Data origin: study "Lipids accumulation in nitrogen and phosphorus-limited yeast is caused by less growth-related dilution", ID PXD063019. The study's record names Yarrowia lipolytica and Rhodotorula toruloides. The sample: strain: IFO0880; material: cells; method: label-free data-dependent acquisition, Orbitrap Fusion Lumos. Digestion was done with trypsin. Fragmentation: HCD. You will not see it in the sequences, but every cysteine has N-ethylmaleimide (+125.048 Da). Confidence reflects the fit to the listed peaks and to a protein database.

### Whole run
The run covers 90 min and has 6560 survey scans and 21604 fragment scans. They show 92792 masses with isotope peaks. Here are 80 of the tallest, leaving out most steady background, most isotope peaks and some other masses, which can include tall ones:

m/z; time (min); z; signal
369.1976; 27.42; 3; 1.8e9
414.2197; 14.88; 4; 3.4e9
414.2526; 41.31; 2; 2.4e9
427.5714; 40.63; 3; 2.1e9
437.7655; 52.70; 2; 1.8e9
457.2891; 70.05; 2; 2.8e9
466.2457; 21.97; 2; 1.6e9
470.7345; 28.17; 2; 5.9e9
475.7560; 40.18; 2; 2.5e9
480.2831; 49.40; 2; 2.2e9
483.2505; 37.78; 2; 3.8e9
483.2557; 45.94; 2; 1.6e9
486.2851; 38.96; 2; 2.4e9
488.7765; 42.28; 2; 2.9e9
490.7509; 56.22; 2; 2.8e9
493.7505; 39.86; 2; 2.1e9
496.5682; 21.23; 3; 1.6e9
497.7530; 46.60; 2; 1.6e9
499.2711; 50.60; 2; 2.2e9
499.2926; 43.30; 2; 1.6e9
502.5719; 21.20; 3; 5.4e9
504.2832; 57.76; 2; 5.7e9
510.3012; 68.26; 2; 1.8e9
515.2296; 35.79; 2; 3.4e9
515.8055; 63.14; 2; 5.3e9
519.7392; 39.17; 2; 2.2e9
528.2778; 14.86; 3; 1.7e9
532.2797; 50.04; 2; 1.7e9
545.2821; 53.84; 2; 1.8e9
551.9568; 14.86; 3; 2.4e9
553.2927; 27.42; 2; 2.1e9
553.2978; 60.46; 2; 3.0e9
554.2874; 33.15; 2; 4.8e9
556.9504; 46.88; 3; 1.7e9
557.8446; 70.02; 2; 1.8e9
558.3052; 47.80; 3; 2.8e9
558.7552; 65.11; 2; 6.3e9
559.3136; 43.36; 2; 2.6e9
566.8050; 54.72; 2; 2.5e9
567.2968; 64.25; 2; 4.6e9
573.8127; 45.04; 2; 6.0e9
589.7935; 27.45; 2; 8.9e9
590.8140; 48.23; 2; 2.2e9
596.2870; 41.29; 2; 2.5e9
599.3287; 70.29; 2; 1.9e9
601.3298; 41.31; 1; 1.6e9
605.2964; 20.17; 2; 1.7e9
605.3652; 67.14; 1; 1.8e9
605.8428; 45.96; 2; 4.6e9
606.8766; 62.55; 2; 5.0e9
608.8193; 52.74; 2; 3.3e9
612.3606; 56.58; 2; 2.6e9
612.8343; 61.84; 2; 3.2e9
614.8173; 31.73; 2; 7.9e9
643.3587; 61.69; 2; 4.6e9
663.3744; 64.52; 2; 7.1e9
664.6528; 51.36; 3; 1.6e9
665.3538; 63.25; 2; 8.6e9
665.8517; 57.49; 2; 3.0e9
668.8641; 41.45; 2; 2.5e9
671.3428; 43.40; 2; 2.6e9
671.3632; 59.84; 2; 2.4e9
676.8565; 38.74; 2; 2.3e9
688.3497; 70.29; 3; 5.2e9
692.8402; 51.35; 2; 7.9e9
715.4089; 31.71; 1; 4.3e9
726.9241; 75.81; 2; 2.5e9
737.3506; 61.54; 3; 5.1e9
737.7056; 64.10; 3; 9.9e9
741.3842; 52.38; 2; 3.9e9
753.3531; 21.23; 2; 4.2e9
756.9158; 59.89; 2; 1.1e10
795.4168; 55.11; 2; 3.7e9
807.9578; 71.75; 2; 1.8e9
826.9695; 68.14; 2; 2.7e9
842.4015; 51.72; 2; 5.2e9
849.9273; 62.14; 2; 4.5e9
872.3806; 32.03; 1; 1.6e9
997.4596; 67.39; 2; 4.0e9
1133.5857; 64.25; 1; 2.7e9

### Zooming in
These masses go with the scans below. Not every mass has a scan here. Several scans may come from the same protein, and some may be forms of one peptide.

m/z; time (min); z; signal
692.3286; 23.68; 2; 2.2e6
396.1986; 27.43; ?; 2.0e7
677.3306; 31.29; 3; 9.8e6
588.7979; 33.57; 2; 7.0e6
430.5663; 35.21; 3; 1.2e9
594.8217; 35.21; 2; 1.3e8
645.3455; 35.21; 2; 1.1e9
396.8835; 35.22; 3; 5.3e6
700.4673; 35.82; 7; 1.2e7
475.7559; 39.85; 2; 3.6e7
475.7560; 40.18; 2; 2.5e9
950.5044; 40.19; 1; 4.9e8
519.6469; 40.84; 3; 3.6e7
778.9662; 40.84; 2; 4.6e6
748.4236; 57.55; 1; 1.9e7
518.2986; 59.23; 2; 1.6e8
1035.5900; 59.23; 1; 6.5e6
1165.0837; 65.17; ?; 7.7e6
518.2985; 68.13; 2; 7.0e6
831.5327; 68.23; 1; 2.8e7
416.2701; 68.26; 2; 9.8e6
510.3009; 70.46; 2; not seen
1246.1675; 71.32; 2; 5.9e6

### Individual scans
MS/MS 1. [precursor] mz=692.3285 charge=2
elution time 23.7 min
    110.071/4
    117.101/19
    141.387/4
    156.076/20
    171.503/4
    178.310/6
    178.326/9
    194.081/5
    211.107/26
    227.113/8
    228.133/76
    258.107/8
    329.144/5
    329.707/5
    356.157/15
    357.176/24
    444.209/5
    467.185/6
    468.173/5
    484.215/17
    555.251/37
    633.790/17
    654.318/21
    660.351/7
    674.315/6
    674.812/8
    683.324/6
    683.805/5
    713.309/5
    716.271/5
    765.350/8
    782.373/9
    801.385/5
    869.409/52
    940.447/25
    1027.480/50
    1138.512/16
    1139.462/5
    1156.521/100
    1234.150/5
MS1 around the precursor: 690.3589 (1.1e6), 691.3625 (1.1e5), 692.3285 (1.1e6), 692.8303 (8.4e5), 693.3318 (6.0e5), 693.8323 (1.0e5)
Call: VQESASQVAQEAH
Probability correct: 0.99
Ions assigned:
110.07: imm H
156.08: y1
211.11: b2-17
227.11: y2
228.13: b2
258.11: internal QE
329.14: internal AQE
356.16: y3
357.18: b3
444.21: b4
467.19: y4-17
484.22: y4
555.25: y5
633.79: y12-18^2
654.32: y6
683.32: prec-18^2
713.31: b7-17
765.35: y7-17
782.37: y7
869.41: y8
940.45: y9
1027.48: y10
1138.51: y11-18
1156.52: y11

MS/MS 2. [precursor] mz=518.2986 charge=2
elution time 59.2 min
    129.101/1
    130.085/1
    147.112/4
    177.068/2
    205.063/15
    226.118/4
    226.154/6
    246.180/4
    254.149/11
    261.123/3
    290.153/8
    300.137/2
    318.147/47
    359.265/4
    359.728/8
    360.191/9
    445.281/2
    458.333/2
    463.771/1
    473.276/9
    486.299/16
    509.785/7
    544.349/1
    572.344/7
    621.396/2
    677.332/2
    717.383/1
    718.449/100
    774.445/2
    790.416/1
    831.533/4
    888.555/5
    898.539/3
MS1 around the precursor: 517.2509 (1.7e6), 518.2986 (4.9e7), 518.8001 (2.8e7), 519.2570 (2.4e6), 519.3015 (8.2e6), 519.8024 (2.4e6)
Call: M(ox)GIPYVIVK
Probability correct: 0.99
Ions assigned:
129.10: y1-18
130.09: y1-17
147.11: y1
177.07: a2
205.06: b2
246.18: y2
254.15: b3-64
261.12: internal PY
290.15: a3
300.14: b3-18
318.15: b3
359.27: y3
359.73: y6^2
360.19: internal PYV
458.33: y4
473.28: internal IPYV
486.30: prec-64^2
509.79: prec-17^2
572.34: internal PYVIV
621.40: y5
677.33: b6
718.45: y6
790.42: b7
831.53: y7
888.56: y8

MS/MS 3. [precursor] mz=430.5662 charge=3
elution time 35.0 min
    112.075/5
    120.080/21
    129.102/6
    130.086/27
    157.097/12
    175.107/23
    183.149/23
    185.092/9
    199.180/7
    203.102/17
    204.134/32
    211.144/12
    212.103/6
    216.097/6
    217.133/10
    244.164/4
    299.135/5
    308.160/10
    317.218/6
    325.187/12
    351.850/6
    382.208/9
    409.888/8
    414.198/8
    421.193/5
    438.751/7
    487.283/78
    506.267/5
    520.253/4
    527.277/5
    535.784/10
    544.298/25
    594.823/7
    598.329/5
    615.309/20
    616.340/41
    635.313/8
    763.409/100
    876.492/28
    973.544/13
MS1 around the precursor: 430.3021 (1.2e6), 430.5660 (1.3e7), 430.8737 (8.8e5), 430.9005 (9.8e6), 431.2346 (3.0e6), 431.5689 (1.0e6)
Call: TTNPLFESRPK
Probability correct: 0.99
Ions assigned:
120.08: imm F
129.10: y1-18
130.09: y1-17
175.11: a2
183.15: internal PL-28
185.09: b2-18
203.10: b2
211.14: internal PL
212.10: internal NP
216.10: internal TN
244.16: y2
299.14: b3-18
325.19: y8^3
382.21: y6^2
414.20: b4
438.75: y7^2
520.25: internal FESR
527.28: b5
535.78: y9-17^2
544.30: y9^2
594.82: y10^2
598.33: y5-18
616.34: y5
763.41: y6
876.49: y7
973.54: y8

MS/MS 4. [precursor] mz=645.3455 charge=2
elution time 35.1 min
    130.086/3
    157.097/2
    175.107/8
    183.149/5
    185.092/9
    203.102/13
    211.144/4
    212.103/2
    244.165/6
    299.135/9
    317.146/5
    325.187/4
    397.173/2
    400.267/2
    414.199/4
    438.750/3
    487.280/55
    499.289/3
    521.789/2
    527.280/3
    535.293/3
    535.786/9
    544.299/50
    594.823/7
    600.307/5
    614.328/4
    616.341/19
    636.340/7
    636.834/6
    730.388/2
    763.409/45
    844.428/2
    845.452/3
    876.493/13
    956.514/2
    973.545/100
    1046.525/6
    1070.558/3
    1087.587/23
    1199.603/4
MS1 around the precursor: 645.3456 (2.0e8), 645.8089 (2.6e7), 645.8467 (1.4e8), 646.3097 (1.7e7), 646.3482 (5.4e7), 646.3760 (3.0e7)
Same neutral mass as scan 3, at another charge and at about the same time. The peaks in common include scan 3's y2, y5, y6, y7, y7^2, y8, y9^2 and y10^2.
Call: TTNPLFESRPK
Probability correct: 0.99
Ions assigned:
130.09: y1-17
175.11: a2
183.15: internal PL-28
185.09: b2-18
203.10: b2
211.14: internal PL
212.10: internal NP
244.17: y2
299.14: b3-18
317.15: b3
325.19: internal NPL
397.17: b4-17
400.27: y3
414.20: b4
438.75: y7^2
487.28: y8^2
499.29: a5
527.28: b5
535.29: y9-18^2
535.79: y9-17^2
544.30: y9^2
594.82: y10^2
616.34: y5
636.34: prec-18^2
636.83: prec-17^2
730.39: internal PLFESR
763.41: y6
876.49: y7
956.51: y8-17
973.55: y8
1046.53: b9
1070.56: y9-17
1087.59: y9

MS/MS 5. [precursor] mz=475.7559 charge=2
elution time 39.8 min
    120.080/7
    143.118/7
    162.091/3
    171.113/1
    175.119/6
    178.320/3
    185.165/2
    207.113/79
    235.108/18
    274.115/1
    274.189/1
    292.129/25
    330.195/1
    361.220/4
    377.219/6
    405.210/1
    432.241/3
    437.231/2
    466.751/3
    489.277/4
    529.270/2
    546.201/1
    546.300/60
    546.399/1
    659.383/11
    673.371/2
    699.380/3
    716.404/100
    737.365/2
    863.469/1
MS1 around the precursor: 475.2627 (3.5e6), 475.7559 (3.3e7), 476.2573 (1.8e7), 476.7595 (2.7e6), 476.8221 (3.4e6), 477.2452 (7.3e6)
Call: SFGIGQSVR
Probability correct: 0.99
Ions assigned:
120.08: imm F
143.12: internal GI-28
171.11: internal GI
175.12: y1
207.11: a2
235.11: b2
274.12: b3-18
274.19: y2
292.13: b3
330.20: y6^2
361.22: y3
377.22: a4
405.21: b4
432.24: y8^2
466.75: prec-18^2
489.28: y4
529.27: y5-17
546.30: y5
659.38: y6
699.38: y7-17
716.40: y7
863.47: y8

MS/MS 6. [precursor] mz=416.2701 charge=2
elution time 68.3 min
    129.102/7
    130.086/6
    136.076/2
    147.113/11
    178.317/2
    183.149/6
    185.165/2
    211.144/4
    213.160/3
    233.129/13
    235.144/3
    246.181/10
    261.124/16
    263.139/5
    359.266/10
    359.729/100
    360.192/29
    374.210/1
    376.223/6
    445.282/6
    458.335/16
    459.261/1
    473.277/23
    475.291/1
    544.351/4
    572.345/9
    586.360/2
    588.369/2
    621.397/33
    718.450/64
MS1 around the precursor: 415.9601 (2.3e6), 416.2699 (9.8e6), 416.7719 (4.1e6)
Relative to scan 2, the neutral mass is about 204.06 Da lighter. Recurring here: scan 2's y1, y2, y3, y4, y5, y6 and y6^2. Moved by the same mass: scan 2's b6 to 473.28 (b4 here), b7 to 586.36 (b5 here).
Call: IPYVIVK
Probability correct: 0.99
Ions assigned:
129.10: y1-18
130.09: y1-17
136.08: imm Y
147.11: y1
183.15: a2
185.17: internal VI-28
211.14: b2
213.16: internal VI
233.13: internal PY-28
235.14: internal YV-28
246.18: y2
261.12: internal PY
263.14: internal YV
359.27: y3
359.73: y6^2
360.19: internal PYV
374.21: b3
376.22: internal YVI
445.28: a4
458.34: y4
473.28: b4
475.29: internal YVIV
572.35: internal PYVIV
586.36: b5
621.40: y5
718.45: y6

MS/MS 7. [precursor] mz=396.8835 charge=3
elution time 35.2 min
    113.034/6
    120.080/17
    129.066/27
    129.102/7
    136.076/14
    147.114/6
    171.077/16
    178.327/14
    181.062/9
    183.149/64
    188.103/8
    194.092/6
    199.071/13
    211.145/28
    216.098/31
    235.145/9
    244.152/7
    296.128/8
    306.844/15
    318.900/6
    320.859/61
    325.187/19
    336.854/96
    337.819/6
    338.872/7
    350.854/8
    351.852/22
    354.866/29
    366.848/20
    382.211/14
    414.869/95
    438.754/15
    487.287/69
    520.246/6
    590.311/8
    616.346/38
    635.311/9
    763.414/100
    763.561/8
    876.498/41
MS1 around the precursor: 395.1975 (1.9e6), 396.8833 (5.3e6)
Against scan 4, the neutral mass is about 101.05 Da lighter. The two peak together, so the shorter may have broken off the longer in the ion source. Recurring here: that scan's y5, y6, y7 and y7^2. Moved by the same mass: that scan's b3 to 216.10 (b2 here).
Call: TNPLFESRPK
Probability correct: 0.99
Ions assigned:
120.08: imm F
129.10: y1-18
147.11: y1
188.10: a2
199.07: b2-17
216.10: b2
235.15: y4-18^2
244.15: y4^2
296.13: b3-17
325.19: y8^3
382.21: y6^2
438.75: y7^2
616.35: y5
763.41: y6
876.50: y7

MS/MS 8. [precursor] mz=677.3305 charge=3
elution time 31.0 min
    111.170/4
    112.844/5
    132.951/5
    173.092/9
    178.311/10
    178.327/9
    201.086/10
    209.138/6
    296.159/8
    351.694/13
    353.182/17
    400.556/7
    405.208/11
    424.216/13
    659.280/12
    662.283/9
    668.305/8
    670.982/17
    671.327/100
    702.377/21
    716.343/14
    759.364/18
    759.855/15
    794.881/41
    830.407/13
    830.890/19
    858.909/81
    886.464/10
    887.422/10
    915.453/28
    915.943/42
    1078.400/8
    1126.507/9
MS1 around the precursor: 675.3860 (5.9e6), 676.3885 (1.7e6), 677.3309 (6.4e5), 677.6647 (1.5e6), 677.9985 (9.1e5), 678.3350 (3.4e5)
Call: Q(deam)ALGAASGRDESPSPSINSGK
Probability correct: 0.40
Ions assigned:
173.09: a2
201.09: b2
296.16: b3-18
351.69: y7^2
353.18: b4-18
405.21: y4
424.22: b5-18
671.33: prec-18^3
702.38: y7
759.36: y15^2
794.88: y16^2
830.41: y17^2
858.91: y18^2
886.46: y9
915.45: y19^2
1126.51: b12-18

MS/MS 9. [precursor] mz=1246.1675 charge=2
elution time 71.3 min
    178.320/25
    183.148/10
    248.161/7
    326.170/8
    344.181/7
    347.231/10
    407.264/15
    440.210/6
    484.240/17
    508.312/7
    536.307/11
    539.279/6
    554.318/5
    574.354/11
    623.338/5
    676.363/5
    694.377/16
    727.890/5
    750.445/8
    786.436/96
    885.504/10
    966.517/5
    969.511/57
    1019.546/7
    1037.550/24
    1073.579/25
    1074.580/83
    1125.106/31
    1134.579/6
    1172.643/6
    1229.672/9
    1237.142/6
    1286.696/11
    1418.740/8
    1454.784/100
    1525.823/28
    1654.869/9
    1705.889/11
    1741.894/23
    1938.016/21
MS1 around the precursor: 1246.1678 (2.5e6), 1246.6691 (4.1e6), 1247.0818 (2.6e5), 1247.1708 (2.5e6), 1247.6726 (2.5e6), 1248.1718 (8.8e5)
Call: EITPLPVSEAPAGGVSTVPDQVVTK
Probability correct: 0.95
Ions assigned:
248.16: y2
326.17: b3-18
344.18: b3
347.23: y3
407.26: internal PLPV
440.21: internal VPDQ
484.24: internal PVSEA
536.31: b5-18
539.28: internal PDQVV
554.32: b5
574.35: y5
623.34: internal PLPVSE
727.89: y15^2
750.45: b7
786.44: y7
885.50: y8
966.52: b9
969.51: y20^2
1019.55: b10-18
1037.55: b10
1073.58: y10
1074.58: y22^2
1125.11: y23^2
1172.64: y11
1229.67: y12
1286.70: y13
1418.74: b15
1454.78: y15
1525.82: y16
1654.87: y17
1705.89: b18
1741.89: y18
1938.02: y20

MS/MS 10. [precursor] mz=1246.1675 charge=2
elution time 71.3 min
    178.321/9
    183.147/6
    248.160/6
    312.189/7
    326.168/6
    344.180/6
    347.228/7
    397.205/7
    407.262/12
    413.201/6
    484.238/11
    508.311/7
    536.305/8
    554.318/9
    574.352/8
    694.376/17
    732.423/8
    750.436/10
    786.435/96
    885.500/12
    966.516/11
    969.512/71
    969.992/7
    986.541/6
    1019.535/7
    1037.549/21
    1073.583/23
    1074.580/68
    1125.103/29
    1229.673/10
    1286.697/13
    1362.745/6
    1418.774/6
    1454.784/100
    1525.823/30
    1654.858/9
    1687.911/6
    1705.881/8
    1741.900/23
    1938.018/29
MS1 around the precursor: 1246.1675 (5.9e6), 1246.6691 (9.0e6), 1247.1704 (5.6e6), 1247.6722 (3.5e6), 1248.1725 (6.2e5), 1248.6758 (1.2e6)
The same precursor as scan 9 and at about the same time. The peaks in common include that scan's y15, y16, y17, y18, y20, y20^2, y22^2 and y23^2.
Call: EITPLPVSEAPAGGVSTVPDQVVTK
Probability correct: 0.98
Ions assigned:
248.16: y2
312.19: internal ITP
326.17: b3-18
344.18: b3
347.23: y3
407.26: internal PLPV
413.20: internal PVSE
484.24: internal PVSEA
536.31: b5-18
554.32: b5
574.35: y5
732.42: b7-18
750.44: b7
786.44: y7
885.50: y8
966.52: b9
969.51: y20^2
986.54: y9
1019.54: b10-18
1037.55: b10
1073.58: y10
1074.58: y22^2
1125.10: y23^2
1229.67: y12
1286.70: y13
1454.78: y15
1525.82: y16
1654.86: y17
1705.88: b18
1741.90: y18
1938.02: y20

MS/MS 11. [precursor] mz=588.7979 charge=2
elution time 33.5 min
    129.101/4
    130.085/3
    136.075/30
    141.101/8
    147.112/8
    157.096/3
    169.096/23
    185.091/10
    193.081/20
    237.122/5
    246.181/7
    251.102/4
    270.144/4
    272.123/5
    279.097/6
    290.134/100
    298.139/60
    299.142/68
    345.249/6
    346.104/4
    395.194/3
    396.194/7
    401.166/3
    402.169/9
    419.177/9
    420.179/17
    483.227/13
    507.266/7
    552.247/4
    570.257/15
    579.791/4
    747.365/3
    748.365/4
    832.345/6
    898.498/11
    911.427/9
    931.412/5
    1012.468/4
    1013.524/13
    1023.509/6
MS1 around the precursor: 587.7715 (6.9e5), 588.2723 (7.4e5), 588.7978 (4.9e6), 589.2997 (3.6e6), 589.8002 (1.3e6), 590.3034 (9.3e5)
Call: YDEH(ox)TAVVVK
Probability correct: 0.70
Ions assigned:
129.10: y1-18
130.09: y1-17
136.08: imm Y
147.11: y1
246.18: y2
251.10: a2
279.10: b2
345.25: y3
507.27: y9^2
579.79: prec-18^2
832.35: b7
898.50: y8
931.41: b8
1012.47: b9-18
1013.52: y9

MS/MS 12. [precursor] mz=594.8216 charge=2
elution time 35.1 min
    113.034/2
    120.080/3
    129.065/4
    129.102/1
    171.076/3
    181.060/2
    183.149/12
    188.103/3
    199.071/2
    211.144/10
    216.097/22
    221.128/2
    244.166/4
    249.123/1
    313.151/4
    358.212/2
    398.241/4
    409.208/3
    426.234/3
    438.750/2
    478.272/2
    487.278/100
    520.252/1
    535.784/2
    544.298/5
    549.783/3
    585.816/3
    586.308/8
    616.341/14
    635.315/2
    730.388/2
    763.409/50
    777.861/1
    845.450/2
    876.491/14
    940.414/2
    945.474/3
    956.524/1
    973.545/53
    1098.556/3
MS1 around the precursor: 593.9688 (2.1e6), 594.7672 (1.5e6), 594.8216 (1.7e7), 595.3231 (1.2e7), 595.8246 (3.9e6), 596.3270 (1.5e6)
Same neutral mass as scan 7, in a different charge state and at about the same time. Recurring here: scan 7's b2, y5, y6, y7 and y7^2.
Call: TNPLFESRPK
Probability correct: 0.99
Ions assigned:
120.08: imm F
129.10: y1-18
183.15: internal PL-28
188.10: a2
199.07: b2-17
211.14: internal PL
216.10: b2
244.17: y2
313.15: b3
358.21: internal PLF
398.24: a4
409.21: b4-17
426.23: b4
438.75: y7^2
478.27: y8-18^2
487.28: y8^2
520.25: internal FESR
535.78: y9-17^2
544.30: y9^2
585.82: prec-18^2
586.31: prec-17^2
616.34: y5
730.39: internal PLFESR
763.41: y6
876.49: y7
945.47: b8
956.52: y8-17
973.55: y8

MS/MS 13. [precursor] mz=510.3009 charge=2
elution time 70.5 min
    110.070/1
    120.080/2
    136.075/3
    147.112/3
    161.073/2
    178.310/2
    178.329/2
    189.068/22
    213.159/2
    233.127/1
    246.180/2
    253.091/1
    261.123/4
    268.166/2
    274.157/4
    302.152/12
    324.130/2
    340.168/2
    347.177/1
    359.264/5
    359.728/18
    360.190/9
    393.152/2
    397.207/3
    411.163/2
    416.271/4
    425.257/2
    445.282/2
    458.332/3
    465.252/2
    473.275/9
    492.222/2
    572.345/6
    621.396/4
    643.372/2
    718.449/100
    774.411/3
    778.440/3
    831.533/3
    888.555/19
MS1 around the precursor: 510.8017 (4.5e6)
Against scan 2, this peptide measures about 16.00 Da lighter. The peaks in common include that scan's y2, y3, y4, y5, y6, y6^2, y7 and y8. Shifted by that mass: scan 2's b2 to 189.07, b3 to 302.15, b7 to 774.41.
Call: MGIPYVIVK
Probability correct: 0.99
Ions assigned:
136.08: imm Y
147.11: y1
161.07: a2
189.07: b2
213.16: internal VI
233.13: internal PY-28
246.18: y2
261.12: internal PY
268.17: internal GIP
274.16: a3
302.15: b3
359.26: y3
359.73: y6^2
360.19: internal PYV
416.27: y7^2
458.33: y4
473.28: internal IPYV
572.35: internal PYVIV
621.40: y5
718.45: y6
774.41: b7
831.53: y7
888.56: y8

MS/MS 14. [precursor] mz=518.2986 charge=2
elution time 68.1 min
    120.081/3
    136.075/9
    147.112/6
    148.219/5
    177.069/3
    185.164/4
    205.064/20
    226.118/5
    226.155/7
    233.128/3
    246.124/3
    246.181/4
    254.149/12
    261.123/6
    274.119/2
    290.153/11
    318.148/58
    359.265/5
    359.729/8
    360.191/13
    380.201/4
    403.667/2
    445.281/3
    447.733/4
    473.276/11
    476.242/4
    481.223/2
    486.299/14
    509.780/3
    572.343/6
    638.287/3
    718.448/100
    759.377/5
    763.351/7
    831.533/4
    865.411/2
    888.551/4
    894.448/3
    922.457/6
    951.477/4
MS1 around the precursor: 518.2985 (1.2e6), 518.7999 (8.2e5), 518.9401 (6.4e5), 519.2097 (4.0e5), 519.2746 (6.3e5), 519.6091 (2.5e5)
Same precursor as scan 2, but 9 min later. The peaks in common include scan 2's b3, y1, y2, y3, y6, y6^2, y7 and y8.
Call: M(ox)GIPYVIVK
Probability correct: 0.99
Ions assigned:
136.08: imm Y
147.11: y1
177.07: a2
205.06: b2
233.13: internal PY-28
246.18: y2
254.15: b3-64
261.12: internal PY
290.15: a3
318.15: b3
359.27: y3
359.73: y6^2
360.19: internal PYV
473.28: internal IPYV
486.30: prec-64^2
509.78: prec-17^2
572.34: internal PYVIV
718.45: y6
831.53: y7
888.55: y8

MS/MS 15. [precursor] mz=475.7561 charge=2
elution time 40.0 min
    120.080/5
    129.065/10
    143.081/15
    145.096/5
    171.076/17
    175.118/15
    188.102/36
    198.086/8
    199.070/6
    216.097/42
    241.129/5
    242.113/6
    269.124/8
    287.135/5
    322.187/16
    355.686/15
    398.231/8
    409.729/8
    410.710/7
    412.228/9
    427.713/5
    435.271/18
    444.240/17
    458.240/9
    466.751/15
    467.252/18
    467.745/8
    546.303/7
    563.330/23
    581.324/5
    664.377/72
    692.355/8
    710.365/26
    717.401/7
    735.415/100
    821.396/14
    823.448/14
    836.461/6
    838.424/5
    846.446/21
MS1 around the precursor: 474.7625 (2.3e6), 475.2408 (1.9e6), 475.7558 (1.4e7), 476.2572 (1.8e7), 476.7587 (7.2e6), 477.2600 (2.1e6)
Call: NTATQLFR
Probability correct: 0.99
Ions assigned:
120.08: imm F
175.12: y1
188.10: a2
198.09: b2-18
199.07: b2-17
216.10: b2
269.12: b3-18
287.14: b3
322.19: y2
409.73: y7-18^2
435.27: y3
466.75: prec-18^2
546.30: y4-17
563.33: y4
664.38: y5
717.40: y6-18
735.42: y6
836.46: y7

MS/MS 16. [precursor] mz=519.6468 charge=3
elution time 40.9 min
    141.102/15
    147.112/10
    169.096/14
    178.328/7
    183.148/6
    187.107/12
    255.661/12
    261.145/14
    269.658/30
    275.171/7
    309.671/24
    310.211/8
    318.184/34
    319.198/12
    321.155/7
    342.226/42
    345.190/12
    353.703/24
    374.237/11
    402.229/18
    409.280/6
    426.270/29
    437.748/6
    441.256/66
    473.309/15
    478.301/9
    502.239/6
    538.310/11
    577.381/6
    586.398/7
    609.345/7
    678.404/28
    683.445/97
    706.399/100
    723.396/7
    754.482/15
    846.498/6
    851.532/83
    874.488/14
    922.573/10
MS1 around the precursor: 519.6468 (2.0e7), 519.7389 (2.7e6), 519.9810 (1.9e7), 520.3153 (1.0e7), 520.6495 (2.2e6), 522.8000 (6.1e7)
Call: LRGNPPAPAPIVVQK
Probability correct: 0.99
Ions assigned:
141.10: internal PA-28
147.11: y1
169.10: internal PA
261.15: b5-17^2
269.66: b5^2
275.17: y2
309.67: b6-17^2
310.21: internal PIV
318.18: b6^2
342.23: y6^2
345.19: b7-17^2
353.70: b7^2
374.24: y3
402.23: b8^2
409.28: internal PIVV
426.27: y8^2
437.75: b9^2
441.26: b4
473.31: y4
478.30: internal PAPIV
538.31: b5
678.40: a7
683.45: y6
706.40: b7
754.48: y7
846.50: a9
851.53: y8
874.49: b9
922.57: y9

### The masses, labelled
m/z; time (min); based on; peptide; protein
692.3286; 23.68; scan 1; VQESASQVAQEAH; AMP-activated protein kinase glycogen-binding domain-containing protein (A0A2T0A9D1)
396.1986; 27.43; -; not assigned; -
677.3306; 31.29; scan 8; Q(deam)ALGAASGRDESPSPSINSGK (only a guess); AMP-activated protein kinase glycogen-binding domain-containing protein (A0A2T0A9D1), if the peptide is right
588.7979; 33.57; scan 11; YDEH(ox)TAVVVK (uncertain); AMP-activated protein kinase glycogen-binding domain-containing protein (A0A2T0A9D1), if the peptide is right
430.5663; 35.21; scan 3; TTNPLFESRPK; 60S ribosomal protein L8 (A0A061B9L5)
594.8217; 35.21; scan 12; TNPLFESRPK; 60S ribosomal protein L8 (A0A061B9L5)
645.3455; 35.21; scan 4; TTNPLFESRPK; 60S ribosomal protein L8 (A0A061B9L5)
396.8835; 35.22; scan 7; TNPLFESRPK; 60S ribosomal protein L8 (A0A061B9L5)
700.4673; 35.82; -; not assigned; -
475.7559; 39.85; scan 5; SFGIGQSVR; 60S ribosomal protein L8 (A0A061B9L5)
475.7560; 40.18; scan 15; NTATQLFR; 60S ribosomal protein L8 (A0A061B9L5)
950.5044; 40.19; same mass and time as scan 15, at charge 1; NTATQLFR; 60S ribosomal protein L8 (A0A061B9L5)
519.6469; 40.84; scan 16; LRGNPPAPAPIVVQK; aspartate kinase (A0A061B704)
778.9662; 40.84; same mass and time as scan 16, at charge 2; LRGNPPAPAPIVVQK; aspartate kinase (A0A061B704)
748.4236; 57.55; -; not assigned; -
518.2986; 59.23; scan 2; M(ox)GIPYVIVK; 60S ribosomal protein L8 (A0A061B9L5)
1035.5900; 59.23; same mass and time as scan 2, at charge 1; M(ox)GIPYVIVK; 60S ribosomal protein L8 (A0A061B9L5)
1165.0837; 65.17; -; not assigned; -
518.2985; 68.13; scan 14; M(ox)GIPYVIVK; 60S ribosomal protein L8 (A0A061B9L5)
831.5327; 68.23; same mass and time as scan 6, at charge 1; IPYVIVK; 60S ribosomal protein L8 (A0A061B9L5)
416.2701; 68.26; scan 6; IPYVIVK; 60S ribosomal protein L8 (A0A061B9L5)
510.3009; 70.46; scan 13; MGIPYVIVK; 60S ribosomal protein L8 (A0A061B9L5)
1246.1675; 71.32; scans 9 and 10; EITPLPVSEAPAGGVSTVPDQVVTK; AMP-activated protein kinase glycogen-binding domain-containing protein (A0A2T0A9D1)

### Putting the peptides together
- Scans 1, 9 and 10: 2 peptides of AMP-activated protein kinase glycogen-binding domain-containing protein (AAT19DRAFT_14961, A0A2T0A9D1). These scans cover residues 252-264 and 499-523 of its 760 residues. Scans 8 and 11 may belong here too.
- Scans 2, 3, 4, 5, 6, 7, 12, 13, 14 and 15: 6 peptides of 60S ribosomal protein L8 (RHTO0S_09e06436g, A0A061B9L5). These scans cover residues 20-39, 83-90 and 171-179 of its 262 residues.